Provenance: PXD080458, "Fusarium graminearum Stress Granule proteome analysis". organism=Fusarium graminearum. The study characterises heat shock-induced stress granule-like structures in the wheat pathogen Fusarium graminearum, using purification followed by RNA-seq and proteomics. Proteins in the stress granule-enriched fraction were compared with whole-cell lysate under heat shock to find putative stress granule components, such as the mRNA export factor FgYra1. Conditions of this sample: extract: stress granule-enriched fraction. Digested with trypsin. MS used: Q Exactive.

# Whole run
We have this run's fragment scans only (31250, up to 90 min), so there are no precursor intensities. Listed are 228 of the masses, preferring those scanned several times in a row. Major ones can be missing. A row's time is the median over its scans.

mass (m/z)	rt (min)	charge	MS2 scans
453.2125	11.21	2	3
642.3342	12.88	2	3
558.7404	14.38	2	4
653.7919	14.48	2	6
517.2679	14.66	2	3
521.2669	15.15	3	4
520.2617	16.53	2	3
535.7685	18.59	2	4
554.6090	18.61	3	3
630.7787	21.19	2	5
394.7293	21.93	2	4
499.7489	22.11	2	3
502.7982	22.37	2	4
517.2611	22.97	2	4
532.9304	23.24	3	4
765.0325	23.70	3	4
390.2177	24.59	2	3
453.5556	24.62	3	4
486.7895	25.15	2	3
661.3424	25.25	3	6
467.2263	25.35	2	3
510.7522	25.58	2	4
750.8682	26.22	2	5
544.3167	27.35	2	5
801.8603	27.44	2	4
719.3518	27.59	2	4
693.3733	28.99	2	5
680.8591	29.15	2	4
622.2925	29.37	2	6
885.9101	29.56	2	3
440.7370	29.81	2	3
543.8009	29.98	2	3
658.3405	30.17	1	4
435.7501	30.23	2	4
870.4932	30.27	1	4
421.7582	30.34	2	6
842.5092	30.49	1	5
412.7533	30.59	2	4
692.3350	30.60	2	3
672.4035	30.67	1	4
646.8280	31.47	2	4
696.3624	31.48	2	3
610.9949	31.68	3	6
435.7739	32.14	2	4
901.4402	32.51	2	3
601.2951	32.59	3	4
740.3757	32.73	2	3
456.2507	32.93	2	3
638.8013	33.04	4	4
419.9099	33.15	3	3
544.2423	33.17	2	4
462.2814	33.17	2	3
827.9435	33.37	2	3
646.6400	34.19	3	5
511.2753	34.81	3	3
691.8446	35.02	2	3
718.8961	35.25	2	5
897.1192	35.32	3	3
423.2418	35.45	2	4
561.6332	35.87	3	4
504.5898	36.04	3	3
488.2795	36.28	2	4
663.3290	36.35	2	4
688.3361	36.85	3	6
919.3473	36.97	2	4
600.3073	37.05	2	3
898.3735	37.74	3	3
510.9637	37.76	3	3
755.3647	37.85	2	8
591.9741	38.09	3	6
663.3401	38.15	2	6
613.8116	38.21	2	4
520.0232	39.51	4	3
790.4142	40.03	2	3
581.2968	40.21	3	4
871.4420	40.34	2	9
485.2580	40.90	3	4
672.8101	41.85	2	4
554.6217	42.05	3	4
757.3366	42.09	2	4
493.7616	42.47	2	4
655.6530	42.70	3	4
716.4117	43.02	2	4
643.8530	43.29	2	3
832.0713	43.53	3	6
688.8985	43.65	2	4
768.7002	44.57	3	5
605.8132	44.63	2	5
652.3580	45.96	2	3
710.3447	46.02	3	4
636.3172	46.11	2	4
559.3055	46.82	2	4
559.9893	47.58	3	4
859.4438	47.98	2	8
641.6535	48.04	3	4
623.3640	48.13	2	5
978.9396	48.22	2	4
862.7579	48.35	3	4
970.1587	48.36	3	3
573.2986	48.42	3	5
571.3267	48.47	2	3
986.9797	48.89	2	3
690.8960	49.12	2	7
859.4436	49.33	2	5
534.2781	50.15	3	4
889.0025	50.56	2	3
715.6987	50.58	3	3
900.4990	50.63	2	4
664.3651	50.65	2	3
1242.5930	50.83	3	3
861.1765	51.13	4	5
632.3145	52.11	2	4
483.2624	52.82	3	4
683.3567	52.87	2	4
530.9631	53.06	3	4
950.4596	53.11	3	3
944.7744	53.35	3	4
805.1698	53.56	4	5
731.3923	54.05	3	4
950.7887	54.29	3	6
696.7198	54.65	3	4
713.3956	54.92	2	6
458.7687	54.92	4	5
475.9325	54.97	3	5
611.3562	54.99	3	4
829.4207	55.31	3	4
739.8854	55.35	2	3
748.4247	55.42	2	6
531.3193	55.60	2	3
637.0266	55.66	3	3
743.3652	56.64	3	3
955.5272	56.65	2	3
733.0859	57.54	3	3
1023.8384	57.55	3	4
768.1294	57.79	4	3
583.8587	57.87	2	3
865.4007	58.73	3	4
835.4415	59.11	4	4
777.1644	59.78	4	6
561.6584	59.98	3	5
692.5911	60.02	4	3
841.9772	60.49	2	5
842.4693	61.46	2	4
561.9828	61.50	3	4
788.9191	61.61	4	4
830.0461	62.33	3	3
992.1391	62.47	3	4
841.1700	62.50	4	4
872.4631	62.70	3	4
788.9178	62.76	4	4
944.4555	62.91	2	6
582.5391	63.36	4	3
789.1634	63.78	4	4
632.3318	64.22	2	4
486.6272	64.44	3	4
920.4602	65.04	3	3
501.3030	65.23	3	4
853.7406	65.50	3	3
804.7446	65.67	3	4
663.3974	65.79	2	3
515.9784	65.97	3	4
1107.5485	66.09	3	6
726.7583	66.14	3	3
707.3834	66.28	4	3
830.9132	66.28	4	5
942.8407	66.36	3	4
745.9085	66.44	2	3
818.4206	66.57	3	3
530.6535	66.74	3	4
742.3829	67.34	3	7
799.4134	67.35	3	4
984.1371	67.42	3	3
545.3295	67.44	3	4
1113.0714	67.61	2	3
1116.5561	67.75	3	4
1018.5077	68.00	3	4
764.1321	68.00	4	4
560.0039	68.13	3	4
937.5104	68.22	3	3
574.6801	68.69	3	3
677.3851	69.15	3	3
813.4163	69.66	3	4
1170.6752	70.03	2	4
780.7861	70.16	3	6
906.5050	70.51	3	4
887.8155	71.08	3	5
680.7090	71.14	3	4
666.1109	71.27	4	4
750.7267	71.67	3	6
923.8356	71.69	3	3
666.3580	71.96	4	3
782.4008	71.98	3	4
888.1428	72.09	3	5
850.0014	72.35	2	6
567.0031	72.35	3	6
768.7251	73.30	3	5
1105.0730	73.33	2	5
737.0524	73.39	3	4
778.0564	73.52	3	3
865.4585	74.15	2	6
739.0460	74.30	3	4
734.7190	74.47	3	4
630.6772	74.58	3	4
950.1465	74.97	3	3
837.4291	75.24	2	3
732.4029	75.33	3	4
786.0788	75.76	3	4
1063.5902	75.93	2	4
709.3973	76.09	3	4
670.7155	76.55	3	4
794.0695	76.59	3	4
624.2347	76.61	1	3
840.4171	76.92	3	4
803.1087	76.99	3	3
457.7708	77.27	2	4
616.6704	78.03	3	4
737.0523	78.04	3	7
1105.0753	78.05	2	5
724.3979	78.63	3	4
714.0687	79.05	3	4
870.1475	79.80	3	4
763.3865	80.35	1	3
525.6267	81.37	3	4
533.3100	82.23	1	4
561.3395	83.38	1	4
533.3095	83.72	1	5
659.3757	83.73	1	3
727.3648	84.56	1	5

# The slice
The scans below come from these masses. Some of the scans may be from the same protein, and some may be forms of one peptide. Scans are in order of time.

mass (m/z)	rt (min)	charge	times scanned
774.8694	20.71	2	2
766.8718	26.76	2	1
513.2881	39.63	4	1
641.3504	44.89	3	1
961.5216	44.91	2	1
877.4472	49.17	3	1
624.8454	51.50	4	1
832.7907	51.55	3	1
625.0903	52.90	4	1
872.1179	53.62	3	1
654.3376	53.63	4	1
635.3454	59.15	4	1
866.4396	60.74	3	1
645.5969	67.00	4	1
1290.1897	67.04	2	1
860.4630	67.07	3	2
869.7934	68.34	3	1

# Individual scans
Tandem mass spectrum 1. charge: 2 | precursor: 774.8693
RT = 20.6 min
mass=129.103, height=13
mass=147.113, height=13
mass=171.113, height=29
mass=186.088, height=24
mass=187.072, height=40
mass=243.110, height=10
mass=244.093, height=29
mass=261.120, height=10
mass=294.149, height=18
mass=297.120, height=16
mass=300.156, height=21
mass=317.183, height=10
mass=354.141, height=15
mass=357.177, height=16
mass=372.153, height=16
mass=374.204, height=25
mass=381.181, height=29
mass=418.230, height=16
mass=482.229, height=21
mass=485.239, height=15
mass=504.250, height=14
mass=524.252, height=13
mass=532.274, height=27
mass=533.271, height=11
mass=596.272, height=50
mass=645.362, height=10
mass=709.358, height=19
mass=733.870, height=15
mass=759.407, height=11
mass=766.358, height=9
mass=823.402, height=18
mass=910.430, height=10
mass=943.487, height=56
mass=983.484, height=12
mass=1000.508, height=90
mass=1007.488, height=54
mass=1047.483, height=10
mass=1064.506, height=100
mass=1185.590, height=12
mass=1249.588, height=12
Proposed peptide: LGEGQGPSNINTSM[Oxidation]K (99%)
From: Eukaryotic translation initiation factor 6 (TIF6, A0A2H3HAV9, Gibberella zeae)
Labelled peaks:
m/z 129.103: y1-18
m/z 147.113: y1
m/z 171.113: b2
m/z 186.088: internal GQ
m/z 187.072: internal GE
m/z 243.110: internal GQG
m/z 244.093: internal GEG
m/z 294.149: y2
m/z 300.156: b3
m/z 317.183: y3-64
m/z 357.177: b4
m/z 372.153: internal GEGQ
m/z 381.181: y3
m/z 418.230: y4-64
m/z 482.229: y4
m/z 485.239: b5
m/z 504.250: y9(2+)
m/z 524.252: b6-18
m/z 532.274: y5-64
m/z 596.272: y5
m/z 645.362: y6-64
m/z 709.358: y6
m/z 766.358: prec-17(2+)
m/z 823.402: y7
m/z 910.430: y8
m/z 943.487: y9-64
m/z 1000.508: y10-64
m/z 1007.488: y9
m/z 1047.483: y10-17
m/z 1064.506: y10
m/z 1185.590: y12-64
m/z 1249.588: y12

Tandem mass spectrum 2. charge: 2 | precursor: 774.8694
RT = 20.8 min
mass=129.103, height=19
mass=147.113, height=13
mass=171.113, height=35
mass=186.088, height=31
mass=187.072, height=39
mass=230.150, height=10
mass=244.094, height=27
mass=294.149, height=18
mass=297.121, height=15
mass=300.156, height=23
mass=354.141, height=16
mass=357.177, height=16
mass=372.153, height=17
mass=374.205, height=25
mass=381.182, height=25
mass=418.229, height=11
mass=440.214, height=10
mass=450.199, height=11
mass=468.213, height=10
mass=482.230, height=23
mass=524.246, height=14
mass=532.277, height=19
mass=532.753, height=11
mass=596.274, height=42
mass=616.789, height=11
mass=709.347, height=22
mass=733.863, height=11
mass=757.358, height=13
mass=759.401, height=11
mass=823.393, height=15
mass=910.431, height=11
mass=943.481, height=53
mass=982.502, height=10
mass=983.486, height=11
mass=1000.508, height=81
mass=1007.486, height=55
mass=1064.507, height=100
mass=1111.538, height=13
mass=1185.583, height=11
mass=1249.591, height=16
The same precursor as scan 1 and at about the same time. Recurring here: scan 1's y3, y4, y5, y7, y8, y9, y10 and y12.
Proposed peptide: LGEGQGPSNINTSM[Oxidation]K (99%)
From: Eukaryotic translation initiation factor 6 (TIF6, A0A2H3HAV9, Gibberella zeae)
Labelled peaks:
m/z 129.103: y1-18
m/z 147.113: y1
m/z 171.113: b2
m/z 186.088: internal GQ
m/z 187.072: internal GE
m/z 230.150: y2-64
m/z 244.094: internal GEG
m/z 294.149: y2
m/z 300.156: b3
m/z 357.177: b4
m/z 372.153: internal GEGQ
m/z 381.182: y3
m/z 418.229: y4-64
m/z 468.213: b5-17
m/z 482.230: y4
m/z 524.246: b6-18
m/z 532.277: y5-64
m/z 532.753: y10(2+)
m/z 596.274: y5
m/z 616.789: y12-17(2+)
m/z 759.401: y7-64
m/z 823.393: y7
m/z 910.431: y8
m/z 943.481: y9-64
m/z 1000.508: y10-64
m/z 1007.486: y9
m/z 1064.507: y10
m/z 1185.583: y12-64
m/z 1249.591: y12

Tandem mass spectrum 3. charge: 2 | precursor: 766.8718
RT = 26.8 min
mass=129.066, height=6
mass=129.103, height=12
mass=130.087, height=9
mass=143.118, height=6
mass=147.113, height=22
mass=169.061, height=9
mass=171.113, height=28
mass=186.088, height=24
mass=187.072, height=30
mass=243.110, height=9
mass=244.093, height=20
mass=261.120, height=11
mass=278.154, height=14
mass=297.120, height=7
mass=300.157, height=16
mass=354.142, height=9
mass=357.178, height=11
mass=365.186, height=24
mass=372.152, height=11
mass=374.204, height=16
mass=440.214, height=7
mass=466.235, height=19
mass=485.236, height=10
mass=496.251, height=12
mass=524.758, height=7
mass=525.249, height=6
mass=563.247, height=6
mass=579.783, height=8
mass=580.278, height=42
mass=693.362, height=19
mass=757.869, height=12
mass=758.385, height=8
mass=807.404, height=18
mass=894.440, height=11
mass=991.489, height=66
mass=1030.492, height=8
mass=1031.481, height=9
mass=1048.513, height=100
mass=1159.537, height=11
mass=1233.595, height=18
Against scan 1, the neutral mass is about 15.99 Da lighter. Shared peaks include that scan's b2, b3, b4, b5 and y1. Shifted by that mass: that scan's y2 to 278.154, y3 to 365.186, y4 to 466.235, y5 to 580.278, y6 to 693.362.
Proposed peptide: LGEGQGPSNINTSMK (99%)
From: Eukaryotic translation initiation factor 6 (TIF6, A0A2H3HAV9, Gibberella zeae)
Labelled peaks:
m/z 129.103: y1-18
m/z 130.087: y1-17
m/z 143.118: a2
m/z 147.113: y1
m/z 169.061: internal GE-18
m/z 171.113: b2
m/z 186.088: internal GQ
m/z 187.072: internal GE
m/z 243.110: internal GQG
m/z 244.093: internal GEG
m/z 278.154: y2
m/z 300.157: b3
m/z 357.178: b4
m/z 365.186: y3
m/z 372.152: internal GEGQ
m/z 466.235: y4
m/z 485.236: b5
m/z 496.251: y9(2+)
m/z 524.758: y10(2+)
m/z 563.247: y5-17
m/z 579.783: y11-18(2+)
m/z 580.278: y5
m/z 693.362: y6
m/z 757.869: prec-18(2+)
m/z 807.404: y7
m/z 894.440: y8
m/z 991.489: y9
m/z 1031.481: y10-17
m/z 1048.513: y10
m/z 1159.537: y11-17
m/z 1233.595: y12

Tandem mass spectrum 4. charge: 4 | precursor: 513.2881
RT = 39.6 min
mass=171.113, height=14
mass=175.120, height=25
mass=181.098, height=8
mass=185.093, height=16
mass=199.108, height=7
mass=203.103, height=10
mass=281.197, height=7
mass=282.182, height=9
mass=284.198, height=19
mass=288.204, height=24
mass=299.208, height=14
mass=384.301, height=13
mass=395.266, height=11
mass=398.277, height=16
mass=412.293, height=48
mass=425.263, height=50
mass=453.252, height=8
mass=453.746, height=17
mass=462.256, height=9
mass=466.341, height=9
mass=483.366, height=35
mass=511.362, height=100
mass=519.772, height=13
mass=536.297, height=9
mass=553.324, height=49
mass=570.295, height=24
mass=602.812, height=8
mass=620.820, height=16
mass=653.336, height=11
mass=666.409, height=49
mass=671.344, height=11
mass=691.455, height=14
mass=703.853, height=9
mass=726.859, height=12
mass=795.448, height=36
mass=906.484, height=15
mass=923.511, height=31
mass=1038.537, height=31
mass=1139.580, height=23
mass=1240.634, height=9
Proposed peptide: KGLLVPTTTTDQELQHLR (99%)
From: Eukaryotic translation initiation factor 6 (TIF6, A0A2H3HAV9, Gibberella zeae)
Labelled peaks:
m/z 171.113: internal GL
m/z 175.120: y1
m/z 181.098: internal PT-18
m/z 185.093: internal TT-18
m/z 199.108: internal PT
m/z 203.103: internal TT
m/z 281.197: b3-18
m/z 282.182: b3-17
m/z 284.198: internal GLL
m/z 288.204: y2
m/z 299.208: b3
m/z 384.301: a4
m/z 395.266: b4-17
m/z 412.293: b4
m/z 425.263: y3
m/z 453.252: y7-18(2+)
m/z 453.746: y7-17(2+)
m/z 462.256: y7(2+)
m/z 483.366: a5
m/z 511.362: b5
m/z 519.772: y8(2+)
m/z 536.297: y4-17
m/z 553.324: y4
m/z 570.295: y9(2+)
m/z 620.820: y10(2+)
m/z 666.409: y5
m/z 671.344: y11(2+)
m/z 691.455: b7-18
m/z 795.448: y6
m/z 906.484: y7-17
m/z 923.511: y7
m/z 1038.537: y8
m/z 1139.580: y9
m/z 1240.634: y10

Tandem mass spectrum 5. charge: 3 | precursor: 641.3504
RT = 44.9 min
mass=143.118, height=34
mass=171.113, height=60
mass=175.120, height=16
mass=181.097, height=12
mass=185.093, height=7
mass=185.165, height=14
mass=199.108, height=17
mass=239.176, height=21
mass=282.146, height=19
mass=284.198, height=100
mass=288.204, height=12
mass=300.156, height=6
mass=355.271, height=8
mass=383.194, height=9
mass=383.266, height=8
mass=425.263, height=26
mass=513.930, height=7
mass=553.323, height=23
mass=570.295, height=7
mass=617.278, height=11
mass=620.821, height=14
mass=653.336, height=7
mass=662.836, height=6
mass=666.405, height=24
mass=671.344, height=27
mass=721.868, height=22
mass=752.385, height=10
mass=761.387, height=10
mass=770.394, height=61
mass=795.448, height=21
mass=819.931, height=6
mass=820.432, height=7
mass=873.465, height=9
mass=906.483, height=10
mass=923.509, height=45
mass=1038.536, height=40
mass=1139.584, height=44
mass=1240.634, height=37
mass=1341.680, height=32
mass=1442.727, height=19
Compared with scan 4, the neutral mass is about 128.09 Da lighter. Recurring here: scan 4's y6, y7, y8, y9, y9(2+), y10, y10(2+) and y11(2+). Moved by the same mass: scan 4's b3 to 171.113 (b2 here), b4 to 284.198 (b3 here), b5 to 383.266 (b4 here).
Proposed peptide: GLLVPTTTTDQELQHLR (99%)
From: Eukaryotic translation initiation factor 6 (TIF6, A0A2H3HAV9, Gibberella zeae)
Labelled peaks:
m/z 143.118: a2
m/z 171.113: b2
m/z 175.120: y1
m/z 181.097: internal PT-18
m/z 199.108: internal PT
m/z 282.146: internal PTT-18
m/z 284.198: b3
m/z 288.204: y2
m/z 300.156: internal PTT
m/z 355.271: a4
m/z 383.266: b4
m/z 425.263: y3
m/z 553.323: y4
m/z 570.295: y9(2+)
m/z 617.278: internal PTTTTD
m/z 620.821: y10(2+)
m/z 662.836: y11-17(2+)
m/z 666.405: y5
m/z 671.344: y11(2+)
m/z 721.868: y12(2+)
m/z 761.387: y13-18(2+)
m/z 770.394: y13(2+)
m/z 795.448: y6
m/z 819.931: y14(2+)
m/z 820.432: y14(2+) isotope
m/z 906.483: y7-17
m/z 923.509: y7
m/z 1038.536: y8
m/z 1139.584: y9
m/z 1240.634: y10
m/z 1341.680: y11
m/z 1442.727: y12

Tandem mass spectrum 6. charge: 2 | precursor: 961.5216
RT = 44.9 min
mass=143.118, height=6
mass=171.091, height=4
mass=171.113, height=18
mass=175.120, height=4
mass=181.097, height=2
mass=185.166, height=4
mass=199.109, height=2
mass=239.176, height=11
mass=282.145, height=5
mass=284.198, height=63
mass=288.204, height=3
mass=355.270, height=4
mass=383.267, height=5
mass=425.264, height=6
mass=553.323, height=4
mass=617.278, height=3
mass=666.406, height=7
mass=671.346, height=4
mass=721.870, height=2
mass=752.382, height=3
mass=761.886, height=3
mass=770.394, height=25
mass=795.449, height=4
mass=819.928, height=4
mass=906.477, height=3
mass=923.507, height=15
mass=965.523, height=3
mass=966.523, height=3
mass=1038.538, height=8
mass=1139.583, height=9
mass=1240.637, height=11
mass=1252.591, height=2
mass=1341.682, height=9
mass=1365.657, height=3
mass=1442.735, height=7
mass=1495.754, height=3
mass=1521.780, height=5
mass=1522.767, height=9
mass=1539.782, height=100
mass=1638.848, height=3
The same neutral mass as scan 5, in a different charge state and at about the same time. Recurring here: scan 5's y9, y10, y11, y11(2+), y12, y12(2+), y13(2+) and y14(2+).
Proposed peptide: GLLVPTTTTDQELQHLR (99%)
From: Eukaryotic translation initiation factor 6 (TIF6, A0A2H3HAV9, Gibberella zeae)
Labelled peaks:
m/z 143.118: a2
m/z 171.113: b2
m/z 175.120: y1
m/z 181.097: internal PT-18
m/z 199.109: internal PT
m/z 284.198: b3
m/z 288.204: y2
m/z 355.270: a4
m/z 383.267: b4
m/z 425.264: y3
m/z 553.323: y4
m/z 617.278: internal PTTTTD
m/z 666.406: y5
m/z 671.346: y11(2+)
m/z 721.870: y12(2+)
m/z 761.886: y13-17(2+)
m/z 770.394: y13(2+)
m/z 795.449: y6
m/z 819.928: y14(2+)
m/z 906.477: y7-17
m/z 923.507: y7
m/z 1038.538: y8
m/z 1139.583: y9
m/z 1240.637: y10
m/z 1341.682: y11
m/z 1442.735: y12
m/z 1521.780: y13-18
m/z 1522.767: y13-17
m/z 1539.782: y13
m/z 1638.848: y14

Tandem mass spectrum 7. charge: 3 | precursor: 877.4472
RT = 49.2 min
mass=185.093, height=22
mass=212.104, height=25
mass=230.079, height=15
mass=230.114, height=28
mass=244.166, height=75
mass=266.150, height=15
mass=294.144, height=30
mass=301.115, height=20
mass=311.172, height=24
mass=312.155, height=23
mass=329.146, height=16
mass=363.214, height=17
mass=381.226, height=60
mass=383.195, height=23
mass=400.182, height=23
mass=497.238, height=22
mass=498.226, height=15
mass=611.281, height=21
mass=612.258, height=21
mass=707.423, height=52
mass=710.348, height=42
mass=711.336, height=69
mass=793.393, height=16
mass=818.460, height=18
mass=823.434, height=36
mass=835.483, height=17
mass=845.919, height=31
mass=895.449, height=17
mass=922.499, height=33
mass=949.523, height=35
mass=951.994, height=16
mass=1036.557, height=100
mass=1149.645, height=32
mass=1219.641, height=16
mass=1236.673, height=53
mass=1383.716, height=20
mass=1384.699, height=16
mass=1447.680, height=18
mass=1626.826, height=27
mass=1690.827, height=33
Proposed peptide: QTVADNVLVGSYM[Oxidation]SLSNQGGLVHPK (99%)
From: Eukaryotic translation initiation factor 6 (TIF6, A0A2H3HAV9, Gibberella zeae)
Labelled peaks:
m/z 212.104: b2-18
m/z 230.079: internal DN
m/z 230.114: b2
m/z 244.166: y2
m/z 301.115: internal ADN
m/z 311.172: b3-18
m/z 312.155: b3-17
m/z 329.146: internal DNV
m/z 363.214: y3-18
m/z 381.226: y3
m/z 383.195: b4-17
m/z 400.182: internal VADN
m/z 497.238: b5-18
m/z 498.226: b5-17
m/z 611.281: b6-18
m/z 612.258: b6-17
m/z 707.423: y7
m/z 710.348: b7-18
m/z 711.336: b7-17
m/z 818.460: y8-17
m/z 823.434: b8-18
m/z 835.483: y8
m/z 845.919: y16(2+)
m/z 895.449: y17(2+)
m/z 922.499: b9-18
m/z 949.523: y9
m/z 951.994: y18(2+)
m/z 1036.557: y10
m/z 1149.645: y11
m/z 1219.641: y12-17
m/z 1236.673: y12
m/z 1383.716: y13
m/z 1626.826: y16-64
m/z 1690.827: y16

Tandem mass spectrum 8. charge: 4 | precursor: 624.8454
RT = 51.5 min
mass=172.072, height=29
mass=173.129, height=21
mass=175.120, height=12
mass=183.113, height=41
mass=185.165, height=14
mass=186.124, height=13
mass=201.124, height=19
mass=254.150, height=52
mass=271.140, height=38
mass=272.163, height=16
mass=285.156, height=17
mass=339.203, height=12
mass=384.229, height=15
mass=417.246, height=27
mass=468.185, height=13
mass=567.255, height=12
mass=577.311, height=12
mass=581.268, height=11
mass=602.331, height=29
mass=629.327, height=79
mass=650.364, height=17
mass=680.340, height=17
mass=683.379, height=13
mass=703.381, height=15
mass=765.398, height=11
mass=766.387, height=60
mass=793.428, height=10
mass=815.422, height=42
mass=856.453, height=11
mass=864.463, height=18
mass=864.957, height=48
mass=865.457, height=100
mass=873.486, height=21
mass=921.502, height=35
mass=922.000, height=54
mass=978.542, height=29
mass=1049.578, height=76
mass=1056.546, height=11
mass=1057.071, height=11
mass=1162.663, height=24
Proposed peptide: LSALGNVIVTNDHIALVHPDLER (99%)
From: Eukaryotic translation initiation factor 6 (TIF6, A0A2H3HAV9, Gibberella zeae)
Labelled peaks:
m/z 172.072: internal GN
m/z 173.129: a2
m/z 175.120: y1
m/z 183.113: b2-18
m/z 201.124: b2
m/z 254.150: b3-18
m/z 271.140: internal GNV
m/z 272.163: b3
m/z 285.156: internal LGN
m/z 384.229: internal LGNV
m/z 417.246: y3
m/z 468.185: internal TNDH
m/z 629.327: y5
m/z 650.364: y11(2+)
m/z 766.387: y6
m/z 815.422: y14(2+)
m/z 856.453: y15-17(2+)
m/z 864.957: y15(2+)
m/z 865.457: y7
m/z 921.502: y16(2+)
m/z 922.000: y16(2+) isotope
m/z 978.542: y8
m/z 1049.578: y9
m/z 1162.663: y10

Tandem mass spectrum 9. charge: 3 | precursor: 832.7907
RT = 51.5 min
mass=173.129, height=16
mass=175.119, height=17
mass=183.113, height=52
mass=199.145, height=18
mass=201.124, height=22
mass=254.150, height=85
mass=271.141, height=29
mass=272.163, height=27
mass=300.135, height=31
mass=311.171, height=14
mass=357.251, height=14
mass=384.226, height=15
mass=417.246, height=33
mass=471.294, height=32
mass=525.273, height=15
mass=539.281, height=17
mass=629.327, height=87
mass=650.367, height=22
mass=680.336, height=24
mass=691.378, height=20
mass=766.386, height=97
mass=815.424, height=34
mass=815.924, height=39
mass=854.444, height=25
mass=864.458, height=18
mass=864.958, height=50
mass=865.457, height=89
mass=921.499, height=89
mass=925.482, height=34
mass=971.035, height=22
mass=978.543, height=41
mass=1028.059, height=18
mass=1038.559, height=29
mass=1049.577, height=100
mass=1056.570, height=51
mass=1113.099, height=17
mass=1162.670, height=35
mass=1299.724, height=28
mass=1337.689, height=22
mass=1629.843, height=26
The same neutral mass as scan 8, in a different charge state and at about the same time. Shared peaks include scan 8's y7, y8, y9, y10, y11(2+), y14(2+), y15(2+) and y16(2+).
Proposed peptide: LSALGNVIVTNDHIALVHPDLER (99%)
From: Eukaryotic translation initiation factor 6 (TIF6, A0A2H3HAV9, Gibberella zeae)
Labelled peaks:
m/z 173.129: a2
m/z 175.119: y1
m/z 183.113: b2-18
m/z 201.124: b2
m/z 254.150: b3-18
m/z 271.141: internal GNV
m/z 272.163: b3
m/z 384.226: internal LGNV
m/z 417.246: y3
m/z 539.281: b6-17
m/z 629.327: y5
m/z 650.367: y11(2+)
m/z 766.386: y6
m/z 815.424: y14(2+)
m/z 815.924: y14(2+) isotope
m/z 864.958: y15(2+)
m/z 865.457: y7
m/z 921.499: y16(2+)
m/z 971.035: y17(2+)
m/z 978.543: y8
m/z 1028.059: y18(2+)
m/z 1049.577: y9
m/z 1056.570: y19(2+)
m/z 1113.099: y20(2+)
m/z 1162.670: y10
m/z 1299.724: y11
m/z 1629.843: y14

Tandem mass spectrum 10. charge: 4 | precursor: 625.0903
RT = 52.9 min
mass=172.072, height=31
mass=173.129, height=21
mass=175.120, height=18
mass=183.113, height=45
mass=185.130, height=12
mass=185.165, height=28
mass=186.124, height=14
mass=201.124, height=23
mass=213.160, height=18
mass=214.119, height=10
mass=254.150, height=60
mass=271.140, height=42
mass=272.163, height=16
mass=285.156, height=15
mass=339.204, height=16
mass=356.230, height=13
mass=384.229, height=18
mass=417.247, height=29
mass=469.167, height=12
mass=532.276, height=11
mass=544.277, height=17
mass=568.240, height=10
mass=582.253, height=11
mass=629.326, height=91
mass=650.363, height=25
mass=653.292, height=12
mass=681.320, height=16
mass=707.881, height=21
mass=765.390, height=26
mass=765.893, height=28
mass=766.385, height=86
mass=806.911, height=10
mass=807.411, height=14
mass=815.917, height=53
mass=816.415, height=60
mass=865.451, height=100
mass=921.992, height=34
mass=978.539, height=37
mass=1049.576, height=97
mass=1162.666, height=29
Against scan 8, the neutral mass is about 0.98 Da heavier. Shared peaks include that scan's y3, y5, y6, y7, y8, y9, y10 and y11(2+). Moved by the same mass, divided by the ion's charge: scan 8's y14(2+) to 815.917, y16(2+) to 921.992.
Proposed peptide: LSALGNVIVTN[Deamidated]DHIALVHPDLER (98%)
From: Eukaryotic translation initiation factor 6 (TIF6, A0A2H3HAV9, Gibberella zeae)
Labelled peaks:
m/z 172.072: internal GN
m/z 173.129: a2
m/z 175.120: y1
m/z 183.113: b2-18
m/z 185.130: internal AL
m/z 185.165: internal VI-28
m/z 186.124: internal NV-28
m/z 201.124: b2
m/z 213.160: internal VI
m/z 214.119: internal NV
m/z 254.150: b3-18
m/z 271.140: internal GNV
m/z 272.163: b3
m/z 285.156: internal LGN
m/z 417.247: y3
m/z 469.167: internal TN[Deamidated]DH
m/z 532.276: y4
m/z 544.277: y14(3+)
m/z 629.326: y5
m/z 650.363: y11(2+)
m/z 707.881: y12(2+)
m/z 765.390: y13(2+)
m/z 765.893: y13(2+) isotope
m/z 766.385: y6
m/z 806.911: y14-18(2+)
m/z 807.411: y14-17(2+)
m/z 815.917: y14(2+)
m/z 816.415: y14(2+) isotope
m/z 865.451: y7
m/z 921.992: y16(2+)
m/z 978.539: y8
m/z 1049.576: y9
m/z 1162.666: y10

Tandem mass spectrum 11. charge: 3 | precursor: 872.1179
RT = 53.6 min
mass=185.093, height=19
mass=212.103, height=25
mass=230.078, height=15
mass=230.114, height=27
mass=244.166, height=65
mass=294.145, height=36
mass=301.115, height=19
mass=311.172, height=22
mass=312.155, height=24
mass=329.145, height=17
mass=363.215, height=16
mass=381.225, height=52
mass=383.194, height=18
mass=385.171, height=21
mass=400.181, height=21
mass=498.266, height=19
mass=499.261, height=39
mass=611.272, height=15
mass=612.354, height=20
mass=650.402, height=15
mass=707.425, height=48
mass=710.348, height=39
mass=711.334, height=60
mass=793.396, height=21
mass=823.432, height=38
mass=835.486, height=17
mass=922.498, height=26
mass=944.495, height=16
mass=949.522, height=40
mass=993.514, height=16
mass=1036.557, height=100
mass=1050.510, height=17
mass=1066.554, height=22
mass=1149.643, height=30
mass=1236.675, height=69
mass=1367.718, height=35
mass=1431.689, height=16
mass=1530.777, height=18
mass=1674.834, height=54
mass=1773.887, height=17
Against scan 7, the neutral mass is about 15.99 Da lighter. Recurring here: scan 7's y2, y3, y7, y8, y9, y10, y11 and y12. Moved by the same mass: scan 7's y13 to 1367.718, y16 to 1674.834.
Proposed peptide: QTVADNVLVGSYMSLSNQGGLVHPK (99%)
From: Eukaryotic translation initiation factor 6 (TIF6, A0A2H3HAV9, Gibberella zeae)
Labelled peaks:
m/z 212.103: b2-18
m/z 230.078: internal DN
m/z 230.114: b2
m/z 244.166: y2
m/z 301.115: internal ADN
m/z 311.172: b3-18
m/z 312.155: b3-17
m/z 329.145: internal DNV
m/z 363.215: y3-18
m/z 381.225: y3
m/z 383.194: b4-17
m/z 400.181: internal VADN
m/z 611.272: b6-18
m/z 650.402: y6
m/z 707.425: y7
m/z 710.348: b7-18
m/z 711.334: b7-17
m/z 823.432: b8-18
m/z 835.486: y8
m/z 922.498: b9-18
m/z 949.522: y9
m/z 1036.557: y10
m/z 1066.554: b11-18
m/z 1149.643: y11
m/z 1236.675: y12
m/z 1367.718: y13
m/z 1530.777: y14
m/z 1674.834: y16
m/z 1773.887: y17

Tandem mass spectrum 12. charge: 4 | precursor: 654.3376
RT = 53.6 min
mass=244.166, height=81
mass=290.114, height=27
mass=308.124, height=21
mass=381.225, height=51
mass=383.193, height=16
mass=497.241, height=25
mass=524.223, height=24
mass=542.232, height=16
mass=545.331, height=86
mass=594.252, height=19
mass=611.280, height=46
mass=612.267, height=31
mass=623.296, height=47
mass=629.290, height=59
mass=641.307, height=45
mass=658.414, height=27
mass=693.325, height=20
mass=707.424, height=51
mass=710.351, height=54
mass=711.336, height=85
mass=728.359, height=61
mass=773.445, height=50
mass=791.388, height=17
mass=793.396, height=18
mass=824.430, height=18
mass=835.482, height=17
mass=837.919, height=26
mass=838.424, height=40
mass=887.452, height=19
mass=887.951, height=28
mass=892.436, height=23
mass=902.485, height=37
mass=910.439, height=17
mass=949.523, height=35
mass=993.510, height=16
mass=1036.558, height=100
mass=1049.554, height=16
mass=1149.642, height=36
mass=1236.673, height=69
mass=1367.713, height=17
Same neutral mass as scan 11, in a different charge state and at about the same time. Shared peaks include scan 11's y3, y7, y8, y9, y10, y11, y12 and y13.
Proposed peptide: QTVADNVLVGSYMSLSNQGGLVHPK (99%)
From: Eukaryotic translation initiation factor 6 (TIF6, A0A2H3HAV9, Gibberella zeae)
Labelled peaks:
m/z 244.166: y2
m/z 290.114: internal GSY-18
m/z 308.124: internal GSY
m/z 381.225: y3
m/z 383.193: b4-17
m/z 497.241: b5-18
m/z 611.280: b6-18
m/z 612.267: b6-17
m/z 629.290: b6
m/z 707.424: y7
m/z 710.351: b7-18
m/z 711.336: b7-17
m/z 728.359: b7
m/z 835.482: y8
m/z 837.919: y16(2+)
m/z 838.424: y16(2+) isotope
m/z 887.452: y17(2+)
m/z 887.951: y17(2+) isotope
m/z 949.523: y9
m/z 1036.558: y10
m/z 1149.642: y11
m/z 1236.673: y12
m/z 1367.713: y13

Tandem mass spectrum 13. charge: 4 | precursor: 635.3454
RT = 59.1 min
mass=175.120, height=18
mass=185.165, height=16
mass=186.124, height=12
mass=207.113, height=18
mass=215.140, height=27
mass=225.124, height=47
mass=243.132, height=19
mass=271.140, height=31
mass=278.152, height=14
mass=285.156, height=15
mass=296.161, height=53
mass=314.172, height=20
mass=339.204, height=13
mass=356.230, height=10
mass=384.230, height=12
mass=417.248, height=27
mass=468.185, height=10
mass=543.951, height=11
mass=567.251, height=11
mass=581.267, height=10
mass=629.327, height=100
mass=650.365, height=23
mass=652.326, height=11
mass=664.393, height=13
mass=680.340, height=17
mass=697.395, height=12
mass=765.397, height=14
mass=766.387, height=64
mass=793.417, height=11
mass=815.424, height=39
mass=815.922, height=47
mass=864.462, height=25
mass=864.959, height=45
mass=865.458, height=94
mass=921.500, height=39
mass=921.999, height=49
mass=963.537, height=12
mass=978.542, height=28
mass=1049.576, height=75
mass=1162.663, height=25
Against scan 8, the neutral mass is about 42.00 Da heavier. The peaks in common include that scan's y7, y8, y9, y10, y11(2+), y14(2+), y15(2+) and y16(2+). Shifted by that mass: scan 8's b3 to 314.172.
Proposed peptide: [Acetyl]-LSALGNVIVTNDHIALVHPDLER (80%)
From: Eukaryotic translation initiation factor 6 (TIF6, A0A2H3HAV9, Gibberella zeae), if the peptide is right
Labelled peaks:
m/z 175.120: y1
m/z 215.140: a2
m/z 225.124: b2-18
m/z 243.132: b2
m/z 271.140: internal GNV
m/z 285.156: internal LGN
m/z 296.161: b3-18
m/z 314.172: b3
m/z 417.248: y3
m/z 468.185: internal TNDH
m/z 543.951: y14(3+)
m/z 629.327: y5
m/z 650.365: y11(2+)
m/z 697.395: b7
m/z 766.387: y6
m/z 815.424: y14(2+)
m/z 815.922: y14(2+) isotope
m/z 864.959: y15(2+)
m/z 865.458: y7
m/z 921.500: y16(2+)
m/z 921.999: y16(2+) isotope
m/z 978.542: y8
m/z 1049.576: y9
m/z 1162.663: y10

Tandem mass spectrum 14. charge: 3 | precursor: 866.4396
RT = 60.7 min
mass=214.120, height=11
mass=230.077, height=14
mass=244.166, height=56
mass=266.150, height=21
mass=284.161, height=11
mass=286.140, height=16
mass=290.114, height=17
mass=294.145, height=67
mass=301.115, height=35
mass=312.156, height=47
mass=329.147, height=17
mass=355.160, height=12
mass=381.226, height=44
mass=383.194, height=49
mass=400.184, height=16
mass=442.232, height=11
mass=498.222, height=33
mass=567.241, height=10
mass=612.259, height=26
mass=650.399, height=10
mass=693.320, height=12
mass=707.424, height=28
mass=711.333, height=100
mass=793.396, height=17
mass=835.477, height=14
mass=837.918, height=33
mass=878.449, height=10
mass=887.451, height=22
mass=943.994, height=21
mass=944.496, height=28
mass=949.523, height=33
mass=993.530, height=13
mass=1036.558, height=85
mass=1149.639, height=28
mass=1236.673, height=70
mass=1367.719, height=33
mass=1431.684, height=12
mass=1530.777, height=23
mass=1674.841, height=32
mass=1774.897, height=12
Against scan 12, this peptide measures about 17.02 Da lighter. The peaks in common include scan 12's y8, y9, y10, y11, y12, y13, y16(2+) and y17(2+). Moved by the same mass: scan 12's b6 to 612.259, b7 to 711.333.
Proposed peptide: [Gln->pyro-Glu]-QTVADNVLVGSYMSLSNQGGLVHPK (99%)
From: Eukaryotic translation initiation factor 6 (TIF6, A0A2H3HAV9, Gibberella zeae)
Labelled peaks:
m/z 214.120: internal NV
m/z 230.077: internal DN
m/z 244.166: y2
m/z 284.161: a3
m/z 286.140: internal VAD
m/z 294.145: b3-18
m/z 301.115: internal ADN
m/z 312.156: b3
m/z 329.147: internal DNV
m/z 381.226: y3
m/z 383.194: b4
m/z 400.184: internal VADN
m/z 442.232: internal DNVL
m/z 498.222: b5
m/z 612.259: b6
m/z 650.399: y6
m/z 693.320: b7-18
m/z 707.424: y7
m/z 711.333: b7
m/z 835.477: y8
m/z 837.918: y16(2+)
m/z 878.449: y17-18(2+)
m/z 887.451: y17(2+)
m/z 943.994: y18(2+)
m/z 944.496: y18(2+) isotope
m/z 949.523: y9
m/z 993.530: y19(2+)
m/z 1036.558: y10
m/z 1149.639: y11
m/z 1236.673: y12
m/z 1367.719: y13
m/z 1530.777: y14
m/z 1674.841: y16

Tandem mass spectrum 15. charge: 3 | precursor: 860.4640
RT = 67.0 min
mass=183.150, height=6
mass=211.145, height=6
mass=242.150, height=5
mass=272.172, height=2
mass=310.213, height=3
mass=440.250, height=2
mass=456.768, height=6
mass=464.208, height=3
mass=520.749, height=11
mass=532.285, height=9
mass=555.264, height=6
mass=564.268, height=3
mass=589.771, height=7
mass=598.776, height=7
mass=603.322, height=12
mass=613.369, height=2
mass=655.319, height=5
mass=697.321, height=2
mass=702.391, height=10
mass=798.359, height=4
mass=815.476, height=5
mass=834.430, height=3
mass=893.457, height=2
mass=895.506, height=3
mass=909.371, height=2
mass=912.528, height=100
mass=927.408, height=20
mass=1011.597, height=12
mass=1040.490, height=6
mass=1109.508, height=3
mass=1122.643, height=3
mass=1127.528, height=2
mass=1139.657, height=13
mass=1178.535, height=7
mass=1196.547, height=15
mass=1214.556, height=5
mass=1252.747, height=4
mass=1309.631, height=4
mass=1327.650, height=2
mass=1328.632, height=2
Proposed peptide: TPIQDQDELSSLLQVPLVAGSVNR (98%)
From: Eukaryotic translation initiation factor 6 (TIF6, A0A2H3HAV9, Gibberella zeae)
Labelled peaks:
m/z 183.150: internal PI-28
m/z 211.145: internal PI
m/z 242.150: internal IQ
m/z 310.213: internal VPL
m/z 440.250: b4
m/z 456.768: y9(2+)
m/z 532.285: y5
m/z 603.322: y6
m/z 697.321: internal PIQDQD
m/z 702.391: y7
m/z 798.359: b7
m/z 815.476: y8
m/z 895.506: y9-17
m/z 912.528: y9
m/z 927.408: b8
m/z 1011.597: y10
m/z 1040.490: b9
m/z 1109.508: b10-18
m/z 1127.528: b10
m/z 1139.657: y11
m/z 1196.547: b11-18
m/z 1214.556: b11
m/z 1252.747: y12
m/z 1309.631: b12-18
m/z 1327.650: b12

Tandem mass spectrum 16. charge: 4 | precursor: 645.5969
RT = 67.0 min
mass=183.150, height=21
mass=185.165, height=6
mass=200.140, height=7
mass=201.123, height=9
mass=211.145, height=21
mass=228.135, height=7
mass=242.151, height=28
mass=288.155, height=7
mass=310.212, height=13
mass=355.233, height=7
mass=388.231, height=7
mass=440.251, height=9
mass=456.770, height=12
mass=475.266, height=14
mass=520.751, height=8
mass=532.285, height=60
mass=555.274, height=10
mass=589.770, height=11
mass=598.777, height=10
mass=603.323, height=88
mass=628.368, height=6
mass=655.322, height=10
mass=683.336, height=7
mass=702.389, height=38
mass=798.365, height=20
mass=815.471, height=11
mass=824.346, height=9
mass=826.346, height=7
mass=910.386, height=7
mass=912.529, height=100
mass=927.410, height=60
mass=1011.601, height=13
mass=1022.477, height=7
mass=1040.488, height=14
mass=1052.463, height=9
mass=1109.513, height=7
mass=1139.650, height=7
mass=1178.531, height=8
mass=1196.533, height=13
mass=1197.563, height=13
Same neutral mass as scan 15, in a different charge state and at about the same time. Recurring here: that scan's y5, y6, y7, y8, y9, y9(2+), y10 and y11.
Proposed peptide: TPIQDQDELSSLLQVPLVAGSVNR (99%)
From: Eukaryotic translation initiation factor 6 (TIF6, A0A2H3HAV9, Gibberella zeae)
Labelled peaks:
m/z 183.150: internal PI-28
m/z 200.140: internal QV-28
m/z 201.123: internal LS
m/z 211.145: internal PI
m/z 228.135: internal QV
m/z 242.151: internal IQ
m/z 288.155: internal LSS
m/z 310.212: internal VPL
m/z 355.233: internal LLQ
m/z 388.231: y3
m/z 440.251: b4
m/z 456.770: y9(2+)
m/z 475.266: y4
m/z 532.285: y5
m/z 555.274: b5
m/z 603.323: y6
m/z 683.336: b6
m/z 702.389: y7
m/z 798.365: b7
m/z 815.471: y8
m/z 910.386: b8-17
m/z 912.529: y9
m/z 927.410: b8
m/z 1011.601: y10
m/z 1022.477: b9-18
m/z 1040.488: b9
m/z 1109.513: b10-18
m/z 1139.650: y11
m/z 1196.533: b11-18

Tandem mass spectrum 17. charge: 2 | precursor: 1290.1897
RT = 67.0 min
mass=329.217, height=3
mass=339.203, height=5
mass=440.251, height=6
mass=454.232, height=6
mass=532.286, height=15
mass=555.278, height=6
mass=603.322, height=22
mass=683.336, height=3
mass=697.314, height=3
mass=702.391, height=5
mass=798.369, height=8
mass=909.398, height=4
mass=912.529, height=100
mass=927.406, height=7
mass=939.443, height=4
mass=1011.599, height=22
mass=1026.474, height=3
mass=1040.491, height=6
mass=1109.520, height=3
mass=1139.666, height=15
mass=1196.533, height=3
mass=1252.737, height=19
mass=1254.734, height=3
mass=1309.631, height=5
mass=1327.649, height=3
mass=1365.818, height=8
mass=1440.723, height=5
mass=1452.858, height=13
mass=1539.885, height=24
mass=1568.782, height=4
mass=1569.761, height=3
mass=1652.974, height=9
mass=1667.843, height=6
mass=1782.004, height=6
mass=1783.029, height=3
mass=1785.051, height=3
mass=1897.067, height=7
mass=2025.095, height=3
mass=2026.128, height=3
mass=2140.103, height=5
The same neutral mass as scan 15, in a different charge state and at about the same time. Recurring here: scan 15's b12, y5, y6, y7, y9, y10, y11 and y12.
Proposed peptide: TPIQDQDELSSLLQVPLVAGSVNR (99%)
From: Eukaryotic translation initiation factor 6 (TIF6, A0A2H3HAV9, Gibberella zeae)
Labelled peaks:
m/z 339.203: internal PIQ
m/z 440.251: b4
m/z 454.232: internal PIQD
m/z 532.286: y5
m/z 555.278: b5
m/z 603.322: y6
m/z 683.336: b6
m/z 697.314: internal PIQDQD
m/z 702.391: y7
m/z 798.369: b7
m/z 909.398: b8-18
m/z 912.529: y9
m/z 927.406: b8
m/z 1011.599: y10
m/z 1040.491: b9
m/z 1109.520: b10-18
m/z 1139.666: y11
m/z 1196.533: b11-18
m/z 1252.737: y12
m/z 1309.631: b12-18
m/z 1327.649: b12
m/z 1365.818: y13
m/z 1440.723: b13
m/z 1452.858: y14
m/z 1539.885: y15
m/z 1568.782: b14
m/z 1652.974: y16
m/z 1667.843: b15
m/z 1782.004: y17
m/z 2025.095: y19
m/z 2140.103: y20

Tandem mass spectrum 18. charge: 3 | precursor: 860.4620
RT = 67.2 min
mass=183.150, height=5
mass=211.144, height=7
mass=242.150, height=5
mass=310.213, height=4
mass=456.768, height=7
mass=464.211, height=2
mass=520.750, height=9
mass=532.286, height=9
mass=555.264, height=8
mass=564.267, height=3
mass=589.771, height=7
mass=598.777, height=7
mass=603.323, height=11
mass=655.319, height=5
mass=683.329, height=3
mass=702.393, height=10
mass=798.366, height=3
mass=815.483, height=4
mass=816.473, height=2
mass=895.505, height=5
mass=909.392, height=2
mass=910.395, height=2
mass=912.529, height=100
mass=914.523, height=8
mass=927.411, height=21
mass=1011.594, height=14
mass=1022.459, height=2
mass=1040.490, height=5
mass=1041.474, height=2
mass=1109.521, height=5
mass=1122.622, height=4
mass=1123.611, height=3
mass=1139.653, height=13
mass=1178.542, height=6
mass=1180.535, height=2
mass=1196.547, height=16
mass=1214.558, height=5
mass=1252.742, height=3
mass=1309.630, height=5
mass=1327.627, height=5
Same neutral mass as scan 17, at another charge and at about the same time. Shared peaks include scan 17's b9, y5, y6, y7, y9, y10, y11 and y12.
Proposed peptide: TPIQDQDELSSLLQVPLVAGSVNR (98%)
From: Eukaryotic translation initiation factor 6 (TIF6, A0A2H3HAV9, Gibberella zeae)
Labelled peaks:
m/z 183.150: internal PI-28
m/z 211.144: internal PI
m/z 242.150: internal IQ
m/z 310.213: internal VPL
m/z 456.768: y9(2+)
m/z 532.286: y5
m/z 603.323: y6
m/z 702.393: y7
m/z 798.366: b7
m/z 815.483: y8
m/z 895.505: y9-17
m/z 909.392: b8-18
m/z 910.395: b8-18 isotope
m/z 912.529: y9
m/z 927.411: b8
m/z 1011.594: y10
m/z 1040.490: b9
m/z 1109.521: b10-18
m/z 1122.622: y11-17
m/z 1139.653: y11
m/z 1196.547: b11-18
m/z 1214.558: b11
m/z 1252.742: y12
m/z 1309.630: b12-18

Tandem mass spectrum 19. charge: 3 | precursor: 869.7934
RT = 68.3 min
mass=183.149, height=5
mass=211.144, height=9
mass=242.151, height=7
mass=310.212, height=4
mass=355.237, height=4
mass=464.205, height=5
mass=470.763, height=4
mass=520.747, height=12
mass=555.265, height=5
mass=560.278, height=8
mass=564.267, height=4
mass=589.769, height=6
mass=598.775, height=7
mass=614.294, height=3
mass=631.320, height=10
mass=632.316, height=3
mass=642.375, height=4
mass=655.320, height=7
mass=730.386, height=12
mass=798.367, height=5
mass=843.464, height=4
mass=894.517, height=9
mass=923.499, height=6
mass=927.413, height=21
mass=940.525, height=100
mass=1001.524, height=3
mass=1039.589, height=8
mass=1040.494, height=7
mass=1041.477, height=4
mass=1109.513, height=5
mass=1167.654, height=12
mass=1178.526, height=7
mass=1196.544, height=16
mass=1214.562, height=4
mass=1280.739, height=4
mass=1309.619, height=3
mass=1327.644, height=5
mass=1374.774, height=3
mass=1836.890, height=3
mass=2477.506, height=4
Relative to scan 15, the neutral mass is about 27.99 Da heavier. Shared peaks include scan 15's b7, b8, b9, b11 and b12. Moved by the same mass: scan 15's y5 to 560.278, y6 to 631.320, y7 to 730.386, y8 to 843.464, y9 to 940.525.
Proposed peptide: TPIQDQDELSSLLQVPLVAGS[Formyl]VNR (80%)
From: Eukaryotic translation initiation factor 6 (TIF6, A0A2H3HAV9, Gibberella zeae), if the peptide is right
Labelled peaks:
m/z 183.149: internal PI-28
m/z 211.144: internal PI
m/z 242.151: internal IQ
m/z 310.212: internal VPL
m/z 355.237: internal LLQ
m/z 470.763: y9(2+)
m/z 560.278: y5
m/z 614.294: y6-17
m/z 631.320: y6
m/z 730.386: y7
m/z 798.367: b7
m/z 843.464: y8
m/z 923.499: y9-17
m/z 927.413: b8
m/z 940.525: y9
m/z 1039.589: y10
m/z 1040.494: b9
m/z 1109.513: b10-18
m/z 1167.654: y11
m/z 1196.544: b11-18
m/z 1214.562: b11
m/z 1280.739: y12
m/z 1309.619: b12-18
m/z 1327.644: b12

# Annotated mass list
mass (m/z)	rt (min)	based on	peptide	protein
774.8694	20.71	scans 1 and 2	LGEGQGPSNINTSM[Oxidation]K	TIF6
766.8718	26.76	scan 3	LGEGQGPSNINTSMK	TIF6
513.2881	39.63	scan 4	KGLLVPTTTTDQELQHLR	TIF6
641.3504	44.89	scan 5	GLLVPTTTTDQELQHLR	TIF6
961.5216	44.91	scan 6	GLLVPTTTTDQELQHLR	TIF6
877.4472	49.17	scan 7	QTVADNVLVGSYM[Oxidation]SLSNQGGLVHPK	TIF6
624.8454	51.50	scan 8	LSALGNVIVTNDHIALVHPDLER	TIF6
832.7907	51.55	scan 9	LSALGNVIVTNDHIALVHPDLER	TIF6
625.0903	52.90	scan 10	LSALGNVIVTN[Deamidated]DHIALVHPDLER	TIF6
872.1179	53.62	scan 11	QTVADNVLVGSYMSLSNQGGLVHPK	TIF6
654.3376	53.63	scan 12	QTVADNVLVGSYMSLSNQGGLVHPK	TIF6
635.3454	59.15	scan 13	[Acetyl]-LSALGNVIVTNDHIALVHPDLER (uncertain)	TIF6, if the peptide is right
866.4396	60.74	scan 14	[Gln->pyro-Glu]-QTVADNVLVGSYMSLSNQGGLVHPK	TIF6
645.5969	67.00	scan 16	TPIQDQDELSSLLQVPLVAGSVNR	TIF6
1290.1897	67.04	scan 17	TPIQDQDELSSLLQVPLVAGSVNR	TIF6
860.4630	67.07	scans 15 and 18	TPIQDQDELSSLLQVPLVAGSVNR	TIF6
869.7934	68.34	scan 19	TPIQDQDELSSLLQVPLVAGS[Formyl]VNR (uncertain)	TIF6, if the peptide is right

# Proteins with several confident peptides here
- Scans 1, 2, 3, 4, 5, 6, 7, 8, 9, 10, 11, 12, 14, 15, 16, 17 and 18: 6 peptides of Eukaryotic translation initiation factor 6 (TIF6, A0A2H3HAV9, Gibberella zeae). These scans cover residues 68-85, 101-123, 140-188 and 224-238 of its 246 residues. Scans 13 and 19 may belong here too.